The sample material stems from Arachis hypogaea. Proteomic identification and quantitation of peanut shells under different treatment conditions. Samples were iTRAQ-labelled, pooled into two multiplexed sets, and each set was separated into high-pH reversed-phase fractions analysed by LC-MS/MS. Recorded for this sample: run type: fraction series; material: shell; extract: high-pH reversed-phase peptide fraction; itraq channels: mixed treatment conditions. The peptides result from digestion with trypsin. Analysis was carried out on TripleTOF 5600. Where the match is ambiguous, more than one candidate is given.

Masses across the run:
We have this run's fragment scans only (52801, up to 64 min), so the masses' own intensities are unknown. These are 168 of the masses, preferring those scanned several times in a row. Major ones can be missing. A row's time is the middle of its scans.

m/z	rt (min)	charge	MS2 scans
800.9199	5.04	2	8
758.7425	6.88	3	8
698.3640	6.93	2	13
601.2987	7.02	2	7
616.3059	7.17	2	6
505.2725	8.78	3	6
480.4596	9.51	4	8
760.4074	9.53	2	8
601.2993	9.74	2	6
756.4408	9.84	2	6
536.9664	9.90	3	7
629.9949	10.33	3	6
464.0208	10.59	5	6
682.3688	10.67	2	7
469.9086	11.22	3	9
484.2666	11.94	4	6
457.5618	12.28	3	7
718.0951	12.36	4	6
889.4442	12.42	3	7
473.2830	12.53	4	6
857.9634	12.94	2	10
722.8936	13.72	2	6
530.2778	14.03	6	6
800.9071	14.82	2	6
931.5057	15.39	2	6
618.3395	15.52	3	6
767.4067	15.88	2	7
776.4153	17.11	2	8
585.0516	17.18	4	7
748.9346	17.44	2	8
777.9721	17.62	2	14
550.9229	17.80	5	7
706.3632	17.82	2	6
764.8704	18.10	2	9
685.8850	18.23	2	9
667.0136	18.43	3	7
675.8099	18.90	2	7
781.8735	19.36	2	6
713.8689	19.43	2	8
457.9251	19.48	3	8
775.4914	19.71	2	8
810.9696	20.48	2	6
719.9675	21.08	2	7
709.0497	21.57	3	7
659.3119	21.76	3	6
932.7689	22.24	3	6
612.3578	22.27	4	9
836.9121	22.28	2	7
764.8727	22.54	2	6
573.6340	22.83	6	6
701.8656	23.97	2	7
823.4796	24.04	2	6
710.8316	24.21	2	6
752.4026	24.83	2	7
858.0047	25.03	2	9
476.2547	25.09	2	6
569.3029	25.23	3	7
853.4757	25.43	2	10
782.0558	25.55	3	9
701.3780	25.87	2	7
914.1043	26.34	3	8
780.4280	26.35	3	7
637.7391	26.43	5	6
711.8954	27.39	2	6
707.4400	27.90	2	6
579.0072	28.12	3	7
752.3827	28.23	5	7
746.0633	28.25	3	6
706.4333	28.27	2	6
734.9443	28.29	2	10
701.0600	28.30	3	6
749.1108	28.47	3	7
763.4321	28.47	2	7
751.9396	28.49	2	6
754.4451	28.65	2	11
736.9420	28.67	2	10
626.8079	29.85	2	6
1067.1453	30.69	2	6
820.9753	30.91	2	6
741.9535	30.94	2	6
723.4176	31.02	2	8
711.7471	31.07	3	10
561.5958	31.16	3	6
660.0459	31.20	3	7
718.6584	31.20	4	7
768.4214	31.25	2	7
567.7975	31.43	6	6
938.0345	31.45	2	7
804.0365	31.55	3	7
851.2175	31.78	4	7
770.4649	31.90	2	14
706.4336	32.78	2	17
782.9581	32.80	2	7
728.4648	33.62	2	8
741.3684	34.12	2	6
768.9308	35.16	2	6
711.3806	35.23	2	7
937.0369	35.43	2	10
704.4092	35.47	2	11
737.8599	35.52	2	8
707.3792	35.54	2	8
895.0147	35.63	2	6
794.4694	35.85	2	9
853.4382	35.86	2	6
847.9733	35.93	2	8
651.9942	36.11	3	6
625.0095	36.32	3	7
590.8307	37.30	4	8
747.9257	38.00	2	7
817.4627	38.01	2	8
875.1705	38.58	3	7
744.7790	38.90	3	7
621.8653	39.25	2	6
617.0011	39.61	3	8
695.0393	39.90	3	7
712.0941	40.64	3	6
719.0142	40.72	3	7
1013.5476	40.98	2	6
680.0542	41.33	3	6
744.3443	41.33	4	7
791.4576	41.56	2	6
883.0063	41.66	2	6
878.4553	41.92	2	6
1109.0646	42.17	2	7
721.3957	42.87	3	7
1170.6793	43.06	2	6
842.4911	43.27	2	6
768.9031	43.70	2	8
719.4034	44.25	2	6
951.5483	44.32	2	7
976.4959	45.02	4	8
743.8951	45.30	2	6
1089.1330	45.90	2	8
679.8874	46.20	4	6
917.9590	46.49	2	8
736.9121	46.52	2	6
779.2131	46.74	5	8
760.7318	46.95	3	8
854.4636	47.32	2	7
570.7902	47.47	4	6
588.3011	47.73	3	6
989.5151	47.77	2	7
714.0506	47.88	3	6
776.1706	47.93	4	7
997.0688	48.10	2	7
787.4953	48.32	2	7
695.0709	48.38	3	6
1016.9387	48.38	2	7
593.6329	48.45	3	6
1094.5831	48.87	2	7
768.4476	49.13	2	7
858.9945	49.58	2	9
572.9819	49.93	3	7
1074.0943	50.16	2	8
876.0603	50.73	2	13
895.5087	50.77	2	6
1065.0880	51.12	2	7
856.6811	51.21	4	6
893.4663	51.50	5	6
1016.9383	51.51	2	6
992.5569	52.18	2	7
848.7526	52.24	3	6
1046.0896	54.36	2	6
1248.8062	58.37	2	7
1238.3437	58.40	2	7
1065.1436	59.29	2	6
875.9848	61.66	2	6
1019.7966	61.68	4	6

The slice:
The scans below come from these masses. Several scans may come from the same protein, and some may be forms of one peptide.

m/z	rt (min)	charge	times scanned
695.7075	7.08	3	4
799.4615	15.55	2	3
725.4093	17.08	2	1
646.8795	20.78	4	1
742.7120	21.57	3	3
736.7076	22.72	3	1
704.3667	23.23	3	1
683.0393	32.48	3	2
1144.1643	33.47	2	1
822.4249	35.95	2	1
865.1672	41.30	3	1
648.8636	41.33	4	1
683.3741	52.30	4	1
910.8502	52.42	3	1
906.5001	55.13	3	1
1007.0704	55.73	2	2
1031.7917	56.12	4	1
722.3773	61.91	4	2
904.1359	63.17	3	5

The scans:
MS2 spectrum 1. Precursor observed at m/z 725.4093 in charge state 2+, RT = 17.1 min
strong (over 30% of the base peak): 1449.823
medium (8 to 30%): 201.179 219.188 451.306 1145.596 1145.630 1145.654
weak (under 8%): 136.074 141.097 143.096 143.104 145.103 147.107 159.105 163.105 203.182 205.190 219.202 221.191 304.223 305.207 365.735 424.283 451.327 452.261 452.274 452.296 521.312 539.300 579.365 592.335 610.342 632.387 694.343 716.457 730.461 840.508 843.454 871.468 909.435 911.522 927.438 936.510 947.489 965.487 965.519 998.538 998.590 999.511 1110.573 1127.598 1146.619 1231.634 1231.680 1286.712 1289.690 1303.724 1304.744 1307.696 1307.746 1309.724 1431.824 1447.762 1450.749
Proposed peptide: (+304.21)-FSANFGAK(+304.21)
Conf.: fairly high
Alternative assignments: none
From: Glutathione reductase (Ahy_A05g021745, A0A445CYF4)
Labelled peaks:
ion	m/z
y1	451.327
y3	579.365
y6	911.522
y7	998.538
b1	452.274
b2	539.300
b3	610.342
b5	871.468
b7	999.511
b2-H2O	521.312
b3-H2O	592.335
a1	424.283
a5	843.454
precursor	1449.823
whole tag	305.207

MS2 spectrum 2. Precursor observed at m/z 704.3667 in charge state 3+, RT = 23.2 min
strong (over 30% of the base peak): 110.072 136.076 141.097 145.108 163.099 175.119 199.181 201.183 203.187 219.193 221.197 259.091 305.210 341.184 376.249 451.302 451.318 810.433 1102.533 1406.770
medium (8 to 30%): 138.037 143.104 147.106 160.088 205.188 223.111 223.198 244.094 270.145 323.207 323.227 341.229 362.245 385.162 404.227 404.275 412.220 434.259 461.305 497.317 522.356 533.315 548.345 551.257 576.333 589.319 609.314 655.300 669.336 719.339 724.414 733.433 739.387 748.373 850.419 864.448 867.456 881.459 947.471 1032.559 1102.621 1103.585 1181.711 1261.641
Proposed peptide: no peptide assigned

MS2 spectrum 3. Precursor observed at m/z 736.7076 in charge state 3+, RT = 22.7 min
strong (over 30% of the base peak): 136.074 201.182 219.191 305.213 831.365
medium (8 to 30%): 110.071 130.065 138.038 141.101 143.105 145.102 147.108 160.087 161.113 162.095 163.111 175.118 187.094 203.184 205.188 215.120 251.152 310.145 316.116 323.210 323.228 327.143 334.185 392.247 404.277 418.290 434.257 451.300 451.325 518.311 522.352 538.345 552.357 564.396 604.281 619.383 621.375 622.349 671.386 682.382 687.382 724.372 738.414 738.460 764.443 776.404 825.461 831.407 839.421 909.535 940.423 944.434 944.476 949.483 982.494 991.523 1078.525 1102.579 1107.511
Proposed peptide: (+304.21)-EGQN(-17.03)DIYYITGESK(+304.21)
Conf.: very low
Alternative assignments: (+304.21)-EGQ(-17.03)NDIYYITGESK(+304.21), very low
From: Histidine kinase/HSP90-like ATPase domain-containing protein (Ahy_A07g031110, A0A445C2X2), if the peptide is right
Labelled peaks for the first candidate:
ion	m/z
y1	451.325
y2	538.345
y5	825.461
b1	434.257
b5	831.365
b6	944.476
b7	1107.511
immonium Y	136.074
whole tag	305.213

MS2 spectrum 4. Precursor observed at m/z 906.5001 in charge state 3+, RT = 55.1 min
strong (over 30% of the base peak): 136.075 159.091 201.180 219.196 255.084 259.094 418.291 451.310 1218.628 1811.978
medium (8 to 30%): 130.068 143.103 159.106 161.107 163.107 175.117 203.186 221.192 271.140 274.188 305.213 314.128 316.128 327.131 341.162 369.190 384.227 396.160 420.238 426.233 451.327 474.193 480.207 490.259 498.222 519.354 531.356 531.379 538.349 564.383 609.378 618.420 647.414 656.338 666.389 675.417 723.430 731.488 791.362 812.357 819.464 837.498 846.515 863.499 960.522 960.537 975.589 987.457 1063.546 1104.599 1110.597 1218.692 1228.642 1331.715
Proposed peptide: (+304.21)-LISIDEENLYLWSLDASK(+304.21)
Conf.: high
Alternative assignments: none
From: EIPR1-like beta-propeller domain-containing protein (Ahy_A01g002730, A0A445ERI0)
Labelled peaks:
ion	m/z
y1	451.310
y2	538.349
y3	609.378
y5	837.498
y7	1110.597
b1	418.291
b2	531.379
b3	618.420
b4	731.488
b5	846.515
b7	1104.599
b8	1218.628
b9	1331.715
y5-H2O	819.464
immonium Y	136.075
immonium W	159.091

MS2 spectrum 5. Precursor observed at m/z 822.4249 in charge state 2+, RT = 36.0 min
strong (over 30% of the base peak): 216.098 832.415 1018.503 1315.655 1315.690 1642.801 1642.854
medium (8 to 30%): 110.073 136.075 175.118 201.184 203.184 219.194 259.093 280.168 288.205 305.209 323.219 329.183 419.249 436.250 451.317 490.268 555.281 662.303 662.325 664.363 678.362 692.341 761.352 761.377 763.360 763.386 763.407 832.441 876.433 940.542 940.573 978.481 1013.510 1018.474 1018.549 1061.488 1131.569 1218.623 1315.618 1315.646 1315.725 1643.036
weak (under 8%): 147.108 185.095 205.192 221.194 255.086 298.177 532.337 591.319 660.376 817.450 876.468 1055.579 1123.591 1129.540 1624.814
Proposed peptide: TNIPSIWAVGDVTDR
Conf.: high
Alternative assignments: none
From: Glutathione reductase (Ahy_A05g021745, A0A445CYF4)
Labelled peaks:
ion	m/z
y1	175.118
y4	490.268
y6	662.303
y7	761.377
y8	832.415
y9	1018.503
y10	1131.569
y11	1218.623
y12	1315.655
b2	216.098
b3	329.183
y14-NH3++	763.386
int. IPS	298.177

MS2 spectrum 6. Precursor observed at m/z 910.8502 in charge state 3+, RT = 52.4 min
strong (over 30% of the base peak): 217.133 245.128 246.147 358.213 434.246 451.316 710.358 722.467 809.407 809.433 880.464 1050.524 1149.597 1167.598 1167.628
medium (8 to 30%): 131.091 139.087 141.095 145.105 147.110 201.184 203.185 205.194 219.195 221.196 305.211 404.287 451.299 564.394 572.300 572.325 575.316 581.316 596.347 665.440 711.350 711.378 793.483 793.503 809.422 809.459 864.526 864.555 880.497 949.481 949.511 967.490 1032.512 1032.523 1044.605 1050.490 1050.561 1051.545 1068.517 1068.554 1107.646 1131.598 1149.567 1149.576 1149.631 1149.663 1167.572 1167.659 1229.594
Proposed peptide: (+304.21)-EFEVASTVPFLVDGAAAGTLK(+304.21)
Conf.: high
Alternative assignments: none
From: Carboxypeptidase (Ahy_B08g094020, A0A444Y7W6)
Labelled peaks:
ion	m/z
y1	451.316
y2	564.394
y3	665.440
y4	722.467
y5	793.503
y6	864.555
y9	1107.646
b1	434.246
b2	581.316
b3	710.358
b4	809.433
b5	880.464
b6	967.490
b7	1068.554
b8	1167.628
b6-H2O	949.481
b7-H2O	1050.524
b8-H2O	1149.597
int. PFL	358.213
whole tag	305.211

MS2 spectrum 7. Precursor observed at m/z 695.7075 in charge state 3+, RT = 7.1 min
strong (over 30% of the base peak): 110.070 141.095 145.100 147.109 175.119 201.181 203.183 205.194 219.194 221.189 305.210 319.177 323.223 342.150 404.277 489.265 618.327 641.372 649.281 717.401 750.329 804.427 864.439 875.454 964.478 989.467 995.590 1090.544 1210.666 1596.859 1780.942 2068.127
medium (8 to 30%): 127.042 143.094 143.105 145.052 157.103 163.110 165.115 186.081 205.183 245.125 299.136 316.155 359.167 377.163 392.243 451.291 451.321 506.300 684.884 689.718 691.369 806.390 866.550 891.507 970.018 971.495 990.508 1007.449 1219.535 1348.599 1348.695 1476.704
Proposed peptide: (+304.21)-K(+304.21)EETNASVELNSR
Conf.: high
Alternative assignments: none
From: protein disulfide-isomerase (Ahy_B07g088217, A0A444YDZ8)
Labelled peaks:
ion	m/z
y1	175.119
y5	618.327
y6	717.401
y7	804.427
y8	875.454
y10	1090.544
b2	866.550
b3	995.590
b5	1210.666
b6++	641.372
b7++	684.884
b9	1596.859
y2-NH3	245.125
y3-NH3	359.167
y9-H2O	971.495
precursor-H2O+++	689.718
whole tag	305.210

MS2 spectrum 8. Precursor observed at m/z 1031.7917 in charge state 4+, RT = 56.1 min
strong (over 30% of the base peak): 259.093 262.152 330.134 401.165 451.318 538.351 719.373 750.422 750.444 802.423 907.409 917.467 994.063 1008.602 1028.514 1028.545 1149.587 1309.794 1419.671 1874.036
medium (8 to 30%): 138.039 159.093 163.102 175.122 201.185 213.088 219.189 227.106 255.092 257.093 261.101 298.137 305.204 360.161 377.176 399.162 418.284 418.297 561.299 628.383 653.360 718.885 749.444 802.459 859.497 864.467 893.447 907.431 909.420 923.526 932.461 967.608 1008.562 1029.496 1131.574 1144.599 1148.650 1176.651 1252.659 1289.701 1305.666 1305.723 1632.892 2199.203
Proposed peptide: (+304.21)-WADDDPK(+304.21)PVIQLPDFMGGIEFDPEIQALN(+0.98)SR via the M+1 peak
Conf.: fairly high
Alternative assignments: none
From: Branchpoint-bridging protein (Ahy_B03g067390, A0A445A6N2)
Labelled peaks:
ion	m/z
y1	175.122
y2	262.152
y3	377.176
y5	561.299
y9	1028.545
y12	1419.671
y28+++	1149.587
b5	907.409
b7++	718.885
b9	1632.892
b11	1874.036
b12++	994.063
b14	2199.203
b10-H2O++	864.467
immonium W	159.093

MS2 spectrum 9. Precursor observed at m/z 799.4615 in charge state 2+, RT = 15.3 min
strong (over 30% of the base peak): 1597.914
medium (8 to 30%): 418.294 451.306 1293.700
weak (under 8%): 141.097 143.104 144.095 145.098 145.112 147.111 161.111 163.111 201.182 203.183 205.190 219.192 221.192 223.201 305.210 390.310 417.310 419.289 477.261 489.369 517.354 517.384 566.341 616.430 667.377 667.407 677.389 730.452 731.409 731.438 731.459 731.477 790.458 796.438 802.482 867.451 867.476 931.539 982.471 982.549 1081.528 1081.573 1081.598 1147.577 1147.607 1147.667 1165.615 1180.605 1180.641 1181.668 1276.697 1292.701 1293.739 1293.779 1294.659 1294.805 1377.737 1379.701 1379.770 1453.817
Proposed peptide: (+304.21)-LVVDAETDK(+304.21)
Conf.: high
Alternative assignments: none
From: Glutathione reductase (Ahy_A05g021745, A0A445CYF4)
Labelled peaks:
ion	m/z
y2	566.341
y4	796.438
y5	867.476
y7	1081.573
y8	1180.641
b1	418.294
b3	616.430
b4	731.459
b5	802.482
b6	931.539
b8	1147.607
a2	489.369
precursor-H2O++	790.458
precursor	1597.914
whole tag	305.210

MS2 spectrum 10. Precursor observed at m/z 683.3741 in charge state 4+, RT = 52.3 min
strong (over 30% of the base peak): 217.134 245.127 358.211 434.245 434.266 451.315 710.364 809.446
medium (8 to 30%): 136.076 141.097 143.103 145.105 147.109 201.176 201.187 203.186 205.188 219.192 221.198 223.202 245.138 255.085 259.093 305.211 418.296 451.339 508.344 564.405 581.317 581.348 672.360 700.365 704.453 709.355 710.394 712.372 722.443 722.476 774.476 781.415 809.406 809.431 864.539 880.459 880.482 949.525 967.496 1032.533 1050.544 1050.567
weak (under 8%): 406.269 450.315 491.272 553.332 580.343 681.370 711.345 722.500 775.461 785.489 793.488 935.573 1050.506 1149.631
The same neutral mass as scan 6, at another charge and at about the same time. Shared peaks include scan 6's b4, b5, b6, y1, y2, y4, y5 and y6.
Proposed peptide: (+304.21)-EFEVASTVPFLVDGAAAGTLK(+304.21)
Conf.: high
Alternative assignments: none
From: Carboxypeptidase (Ahy_B08g094020, A0A444Y7W6)
Labelled peaks:
ion	m/z
y1	451.315
y2	564.405
y4	722.476
y5	793.488
y6	864.539
y7	935.573
b1	434.245
b2	581.317
b3	710.364
b4	809.431
b5	880.482
b6	967.496
y4-H2O	704.453
b7-H2O	1050.544
a2	553.332
int. PFL	358.211
whole tag	305.211

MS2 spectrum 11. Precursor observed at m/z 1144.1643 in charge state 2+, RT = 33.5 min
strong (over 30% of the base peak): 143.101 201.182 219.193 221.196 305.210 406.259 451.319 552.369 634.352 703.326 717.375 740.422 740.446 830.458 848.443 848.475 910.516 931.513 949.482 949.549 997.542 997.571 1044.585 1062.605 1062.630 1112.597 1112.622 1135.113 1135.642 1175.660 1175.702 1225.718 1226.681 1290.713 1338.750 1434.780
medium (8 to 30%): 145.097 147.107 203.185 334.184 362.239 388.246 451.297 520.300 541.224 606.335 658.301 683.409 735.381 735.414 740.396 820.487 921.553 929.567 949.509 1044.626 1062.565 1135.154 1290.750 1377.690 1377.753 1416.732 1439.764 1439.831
Proposed peptide: (+304.21)-TNNTLTIIDSGIGMTK(+304.21)
Conf.: high
Alternative assignments: none
From: Histidine kinase/HSP90-like ATPase domain-containing protein (Ahy_A07g031110, A0A445C2X2)
Labelled peaks:
ion	m/z
y1	451.319
y2	552.369
y3	683.409
y4	740.422
y6	910.516
y7	997.571
y8	1112.597
y10	1338.750
y11	1439.831
b1	406.259
b2	520.300
b3	634.352
b4	735.381
b5	848.475
b6	949.509
b7	1062.605
b8	1175.702
b9	1290.713
b10	1377.753
b11	1434.780
b4-H2O	717.375
b5-H2O	830.458
b6-H2O	931.513
b7-H2O	1044.585
a5	820.487
precursor-H2O++	1135.154
precursor-NH3++	1135.642
whole tag	305.210

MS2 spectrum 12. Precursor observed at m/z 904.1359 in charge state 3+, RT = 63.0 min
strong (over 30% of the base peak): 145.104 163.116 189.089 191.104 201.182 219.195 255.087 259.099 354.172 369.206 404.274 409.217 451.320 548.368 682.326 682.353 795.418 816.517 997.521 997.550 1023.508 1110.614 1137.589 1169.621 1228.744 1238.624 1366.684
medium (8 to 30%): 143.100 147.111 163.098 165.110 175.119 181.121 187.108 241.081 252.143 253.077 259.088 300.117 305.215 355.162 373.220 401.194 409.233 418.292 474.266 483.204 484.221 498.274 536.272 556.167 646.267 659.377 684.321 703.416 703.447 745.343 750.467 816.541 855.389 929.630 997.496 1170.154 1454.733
Proposed peptide: (+304.21)-VGFSGSTGLFSQTNDILSWSFR
Conf.: high
Alternative assignments: none
From: Legume lectin domain-containing protein (Ahy_A07g036504, A0A445CGB9)
Labelled peaks:
ion	m/z
y1	175.119
y3	409.217
y5	682.326
y6	795.418
y8	1023.508
y9	1137.589
y10	1238.624
y11	1366.684
b1	404.274
b8	997.521
b9	1110.614
b12-H2O	1454.733
whole tag	305.215

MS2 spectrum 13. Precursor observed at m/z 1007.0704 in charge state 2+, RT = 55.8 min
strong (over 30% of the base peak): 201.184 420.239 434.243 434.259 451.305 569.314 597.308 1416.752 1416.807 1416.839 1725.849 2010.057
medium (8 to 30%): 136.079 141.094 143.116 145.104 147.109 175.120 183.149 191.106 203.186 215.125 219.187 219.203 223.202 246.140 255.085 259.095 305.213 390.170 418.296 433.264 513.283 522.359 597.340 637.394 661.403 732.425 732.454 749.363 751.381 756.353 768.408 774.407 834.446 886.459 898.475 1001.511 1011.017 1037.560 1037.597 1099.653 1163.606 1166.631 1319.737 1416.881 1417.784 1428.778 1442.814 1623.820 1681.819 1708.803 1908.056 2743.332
Proposed peptide: (+304.21)-EYPGYNFIGLIIGPR
Conf.: fairly high
Alternative assignments: none
From: Branchpoint-bridging protein (Ahy_B03g067390, A0A445A6N2)
Labelled peaks:
ion	m/z
y1	175.120
y10	1099.653
y12	1319.737
y13	1416.807
b1	434.259
b2	597.308
b4	751.381
a2	569.314
whole tag	305.213

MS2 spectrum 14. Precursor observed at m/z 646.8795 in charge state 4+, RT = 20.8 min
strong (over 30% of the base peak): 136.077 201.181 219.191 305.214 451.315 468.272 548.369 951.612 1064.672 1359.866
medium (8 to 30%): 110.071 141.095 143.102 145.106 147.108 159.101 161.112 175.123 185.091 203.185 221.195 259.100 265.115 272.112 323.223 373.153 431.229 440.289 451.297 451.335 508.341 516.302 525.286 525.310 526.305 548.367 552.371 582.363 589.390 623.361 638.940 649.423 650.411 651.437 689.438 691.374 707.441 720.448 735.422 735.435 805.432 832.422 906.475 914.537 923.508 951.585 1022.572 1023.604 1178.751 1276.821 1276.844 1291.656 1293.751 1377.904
Proposed peptide: (+304.21)-K(+304.21)VDIIVTPTTGMTAPK(+304.21)
Conf.: high
Alternative assignments: none
From: Amidase domain-containing protein (Ahy_B10g100801, A0A444WXX6)
Labelled peaks:
ion	m/z
y1	451.315
y2	548.369
y4	720.448
b3	951.612
b4	1064.672
b5++	589.390
b6	1276.844
b7	1377.904
b7++	689.438
b7-H2O	1359.866
whole tag	305.214

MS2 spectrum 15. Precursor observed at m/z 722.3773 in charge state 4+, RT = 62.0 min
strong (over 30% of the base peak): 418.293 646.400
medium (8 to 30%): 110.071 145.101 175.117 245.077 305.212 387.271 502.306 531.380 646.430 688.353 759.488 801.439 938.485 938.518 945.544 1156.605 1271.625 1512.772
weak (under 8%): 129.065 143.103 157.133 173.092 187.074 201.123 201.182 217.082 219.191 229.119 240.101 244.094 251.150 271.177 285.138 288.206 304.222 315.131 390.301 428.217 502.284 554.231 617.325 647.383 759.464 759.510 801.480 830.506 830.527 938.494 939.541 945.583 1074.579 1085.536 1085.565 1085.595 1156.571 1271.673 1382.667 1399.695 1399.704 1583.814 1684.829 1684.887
Proposed peptide: no confident match

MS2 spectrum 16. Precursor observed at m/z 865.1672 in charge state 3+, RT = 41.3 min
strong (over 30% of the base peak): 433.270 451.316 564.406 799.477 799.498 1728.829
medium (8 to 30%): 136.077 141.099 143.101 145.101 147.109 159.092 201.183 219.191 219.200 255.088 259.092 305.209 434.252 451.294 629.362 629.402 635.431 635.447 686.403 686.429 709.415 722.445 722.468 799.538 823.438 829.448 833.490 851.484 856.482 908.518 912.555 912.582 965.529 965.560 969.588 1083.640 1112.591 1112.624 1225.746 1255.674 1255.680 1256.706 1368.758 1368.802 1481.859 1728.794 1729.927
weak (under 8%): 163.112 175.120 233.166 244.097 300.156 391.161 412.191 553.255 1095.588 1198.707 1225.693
Proposed peptide: (+304.21)-QPVGIIGNN(+0.98)GILFNESALK(+304.21)
Conf.: fairly high
Alternative assignments: none
From: methylcrotonoyl-CoA carboxylase (Ahy_B10g103347, A0A444X3D6)
Labelled peaks:
ion	m/z
y1	451.316
y2	564.406
y3	635.447
y4	722.468
y6	965.560
y7	1112.624
y8	1225.693
b1	433.270
b3	629.402
b4	686.403
b5	799.498
b6	912.582
b7	969.588
b8	1083.640
b10	1255.680
b11	1368.758
b12	1481.859
y5-H2O	833.490
y7-NH3	1095.588
int. FNE	391.161
whole tag	305.209

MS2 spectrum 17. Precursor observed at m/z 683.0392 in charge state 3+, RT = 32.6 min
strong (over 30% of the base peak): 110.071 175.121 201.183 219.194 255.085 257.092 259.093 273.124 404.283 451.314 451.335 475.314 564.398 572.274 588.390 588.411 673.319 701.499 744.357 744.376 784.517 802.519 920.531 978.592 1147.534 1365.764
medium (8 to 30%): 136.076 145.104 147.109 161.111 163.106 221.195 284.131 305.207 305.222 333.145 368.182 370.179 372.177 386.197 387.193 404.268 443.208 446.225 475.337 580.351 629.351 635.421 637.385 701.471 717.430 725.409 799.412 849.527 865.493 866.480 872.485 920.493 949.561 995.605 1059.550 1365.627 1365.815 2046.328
Proposed peptide: (+304.21)-VAILTVSDTVATGAGPDR
Conf.: high
Alternative assignments: none
From: Molybdopterin biosynthesis protein CNX1 (Ahy_A07g031584, A0A445C4E8)
Labelled peaks:
ion	m/z
y1	175.121
y3	387.193
y6	572.274
y7	673.319
y8	744.357
b1	404.283
b2	475.314
b3	588.411
b4	701.499
b5	802.519
y2-NH3	273.124
y3-NH3	370.179
b5-H2O	784.517

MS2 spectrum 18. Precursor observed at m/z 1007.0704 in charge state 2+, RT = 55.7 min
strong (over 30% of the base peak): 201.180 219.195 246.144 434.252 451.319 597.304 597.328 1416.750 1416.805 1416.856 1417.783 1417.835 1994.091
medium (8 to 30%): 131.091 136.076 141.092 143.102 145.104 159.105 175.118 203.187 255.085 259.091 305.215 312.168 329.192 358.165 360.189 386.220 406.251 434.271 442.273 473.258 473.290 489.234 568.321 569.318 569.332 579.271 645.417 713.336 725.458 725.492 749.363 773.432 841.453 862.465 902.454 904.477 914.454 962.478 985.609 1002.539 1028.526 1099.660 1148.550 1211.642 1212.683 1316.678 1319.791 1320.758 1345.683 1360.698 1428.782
Same precursor as scan 13 and at about the same time. Shared peaks include that scan's b1, y1, y10 and y13.
Proposed peptide: (+304.21)-EYPGYNFIGLIIGPR
Conf.: high
Alternative assignments: none
From: Branchpoint-bridging protein (Ahy_B03g067390, A0A445A6N2)
Labelled peaks:
ion	m/z
y1	175.118
y3	329.192
y4	442.273
y7	725.458
y9	985.609
y10	1099.660
y13	1416.805
b1	434.252
b2	597.328
b5	914.454
b9	1345.683
y3-NH3	312.168
a2	569.318
immonium Y	136.076

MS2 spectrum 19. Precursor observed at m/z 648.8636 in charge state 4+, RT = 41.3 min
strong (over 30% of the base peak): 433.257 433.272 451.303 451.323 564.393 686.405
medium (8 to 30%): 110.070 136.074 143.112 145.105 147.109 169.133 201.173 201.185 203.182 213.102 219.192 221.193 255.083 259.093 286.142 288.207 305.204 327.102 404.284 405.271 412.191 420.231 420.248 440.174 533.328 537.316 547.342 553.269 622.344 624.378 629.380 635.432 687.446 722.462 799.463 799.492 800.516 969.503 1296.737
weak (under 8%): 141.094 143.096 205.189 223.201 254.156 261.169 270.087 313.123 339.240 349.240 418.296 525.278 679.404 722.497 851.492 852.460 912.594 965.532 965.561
Relative to scan 16, the neutral mass is about 1.05 Da lighter. The peaks in common include that scan's b4, b5, b6, y1, y2, y3, y4 and y6.
Proposed peptide: (+304.21)-QPVGIIGNNGILFNESALK(+304.21)
Conf.: high
Alternative assignments: none
From: methylcrotonoyl-CoA carboxylase (Ahy_B10g103347, A0A444X3D6)
Labelled peaks:
ion	m/z
y1	451.323
y2	564.393
y3	635.432
y4	722.462
y5	851.492
y6	965.561
b1	433.272
b3	629.380
b4	686.405
b5	799.492
b6	912.594
a1	405.271
precursor++	1296.737

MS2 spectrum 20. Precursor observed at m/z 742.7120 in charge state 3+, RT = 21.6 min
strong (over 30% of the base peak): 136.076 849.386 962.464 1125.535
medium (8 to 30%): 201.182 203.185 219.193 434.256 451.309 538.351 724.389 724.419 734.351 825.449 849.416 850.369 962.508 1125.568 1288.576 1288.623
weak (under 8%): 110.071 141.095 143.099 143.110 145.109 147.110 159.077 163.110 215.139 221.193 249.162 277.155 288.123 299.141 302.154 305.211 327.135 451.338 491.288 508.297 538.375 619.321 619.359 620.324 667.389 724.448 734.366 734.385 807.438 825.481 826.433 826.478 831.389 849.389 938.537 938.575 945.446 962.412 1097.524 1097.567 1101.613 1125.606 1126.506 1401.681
Proposed peptide: (+304.21)-EGQ(+0.98)NDIYYITGESK(+304.21)
Conf.: low
Alternative assignments: (+304.21)-EGQN(+0.98)DIYYITGESK(+304.21), low
From: Histidine kinase/HSP90-like ATPase domain-containing protein (Ahy_A07g031110, A0A445C2X2)
Labelled peaks for the first candidate:
ion	m/z
y2	538.351
y3	667.389
y4	724.419
y5	825.449
y6	938.537
y7	1101.613
b1	434.256
b3	620.324
b4	734.366
b5	849.389
b6	962.464
b7	1125.535
b8	1288.576
b9	1401.681
y5-H2O	807.438
b5-H2O	831.389
b6-NH3	945.446
int. TG	159.077
int. IT	215.139
int. IY-CO	249.162
int. IY	277.155
int. YY-CO	299.141
int. YY	327.135
immonium Y	136.076
whole tag	305.211

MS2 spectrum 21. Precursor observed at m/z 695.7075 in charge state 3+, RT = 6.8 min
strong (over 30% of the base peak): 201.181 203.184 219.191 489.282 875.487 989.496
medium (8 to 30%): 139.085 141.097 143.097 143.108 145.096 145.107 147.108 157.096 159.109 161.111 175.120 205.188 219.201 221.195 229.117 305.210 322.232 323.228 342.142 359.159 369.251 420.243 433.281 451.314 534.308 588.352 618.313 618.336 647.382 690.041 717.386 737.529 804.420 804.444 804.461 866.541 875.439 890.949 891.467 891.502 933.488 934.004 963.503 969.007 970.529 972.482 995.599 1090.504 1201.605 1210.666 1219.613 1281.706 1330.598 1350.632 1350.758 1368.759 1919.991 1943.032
The same precursor as scan 7 and at about the same time. The peaks in common include that scan's b2, b3, b5, y1, y5, y6 and y7.
Proposed peptide: (+304.21)-K(+304.21)EETNASVELNSR
Conf.: high
Alternative assignments: none
From: protein disulfide-isomerase (Ahy_B07g088217, A0A444YDZ8)
Labelled peaks:
ion	m/z
y1	175.120
y4	489.282
y5	618.313
y6	717.386
y7	804.420
y9	989.496
y11	1219.613
b2	866.541
b3	995.599
b5	1210.666
b6	1281.706
b7	1368.759
y9-NH3	972.482
y11-H2O	1201.605
y12-H2O	1330.598
b7-H2O	1350.758
precursor-NH3+++	690.041
whole tag	305.210

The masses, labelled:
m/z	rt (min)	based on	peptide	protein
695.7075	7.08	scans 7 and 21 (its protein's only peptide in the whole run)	(+304.21)-K(+304.21)EETNASVELNSR	protein disulfide-isomerase (A0A444YDZ8) (rests on one peptide)
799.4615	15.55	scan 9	(+304.21)-LVVDAETDK(+304.21)	Glutathione reductase (A0A445CYF4)
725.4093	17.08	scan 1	(+304.21)-FSANFGAK(+304.21)	Glutathione reductase (A0A445CYF4)
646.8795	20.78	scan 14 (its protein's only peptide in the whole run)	(+304.21)-K(+304.21)VDIIVTPTTGMTAPK(+304.21)	Amidase domain-containing protein (A0A444WXX6) (rests on one peptide)
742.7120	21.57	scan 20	(+304.21)-EGQ(+0.98)NDIYYITGESK(+304.21) (site uncertain)	Histidine kinase/HSP90-like ATPase domain-containing protein (A0A445C2X2)
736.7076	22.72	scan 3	(+304.21)-EGQN(-17.03)DIYYITGESK(+304.21) (only a guess)	Histidine kinase/HSP90-like ATPase domain-containing protein (A0A445C2X2), if the peptide is right
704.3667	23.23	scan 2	unassigned	-
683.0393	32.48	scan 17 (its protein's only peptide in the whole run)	(+304.21)-VAILTVSDTVATGAGPDR	Molybdopterin biosynthesis protein CNX1 (A0A445C4E8) (rests on one peptide)
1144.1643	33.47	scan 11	(+304.21)-TNNTLTIIDSGIGMTK(+304.21)	Histidine kinase/HSP90-like ATPase domain-containing protein (A0A445C2X2)
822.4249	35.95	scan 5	TNIPSIWAVGDVTDR	Glutathione reductase (A0A445CYF4)
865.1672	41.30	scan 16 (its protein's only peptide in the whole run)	(+304.21)-QPVGIIGNN(+0.98)GILFNESALK(+304.21)	methylcrotonoyl-CoA carboxylase (A0A444X3D6) (rests on one peptide)
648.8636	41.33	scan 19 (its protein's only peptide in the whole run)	(+304.21)-QPVGIIGNNGILFNESALK(+304.21)	methylcrotonoyl-CoA carboxylase (A0A444X3D6) (rests on one peptide)
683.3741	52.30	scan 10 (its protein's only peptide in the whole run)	(+304.21)-EFEVASTVPFLVDGAAAGTLK(+304.21)	Carboxypeptidase (A0A444Y7W6) (rests on one peptide)
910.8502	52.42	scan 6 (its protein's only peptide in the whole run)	(+304.21)-EFEVASTVPFLVDGAAAGTLK(+304.21)	Carboxypeptidase (A0A444Y7W6) (rests on one peptide)
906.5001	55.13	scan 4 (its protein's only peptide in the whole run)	(+304.21)-LISIDEENLYLWSLDASK(+304.21)	EIPR1-like beta-propeller domain-containing protein (A0A445ERI0) (rests on one peptide)
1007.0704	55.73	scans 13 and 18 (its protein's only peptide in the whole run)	(+304.21)-EYPGYNFIGLIIGPR	Branchpoint-bridging protein (A0A445A6N2) (rests on one peptide)
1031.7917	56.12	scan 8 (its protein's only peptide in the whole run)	(+304.21)-WADDDPK(+304.21)PVIQLPDFMGGIEFDPEIQALN(+0.98)SR via the M+1 peak	Branchpoint-bridging protein (A0A445A6N2) (rests on one peptide)
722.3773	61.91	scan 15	unassigned	-
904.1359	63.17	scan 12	(+304.21)-VGFSGSTGLFSQTNDILSWSFR	Legume lectin domain-containing protein (A0A445CGB9)

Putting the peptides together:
- Scans 1, 5 and 9: 3 peptides of Glutathione reductase (Ahy_A05g021745, A0A445CYF4). These scans cover residues 41-48, 333-347 and 431-439 of its 510 residues.
- Scans 8, 13 and 18: 2 peptides of Branchpoint-bridging protein (Ahy_B03g067390, A0A445A6N2). These scans cover residues 139-169 and 256-270 of its 897 residues.
- Scans 11 and 20: 2 peptides of Histidine kinase/HSP90-like ATPase domain-containing protein (Ahy_A07g031110, A0A445C2X2). These scans cover residues 72-87 and 457-470 of its 699 residues. Scan 3 may belong here too.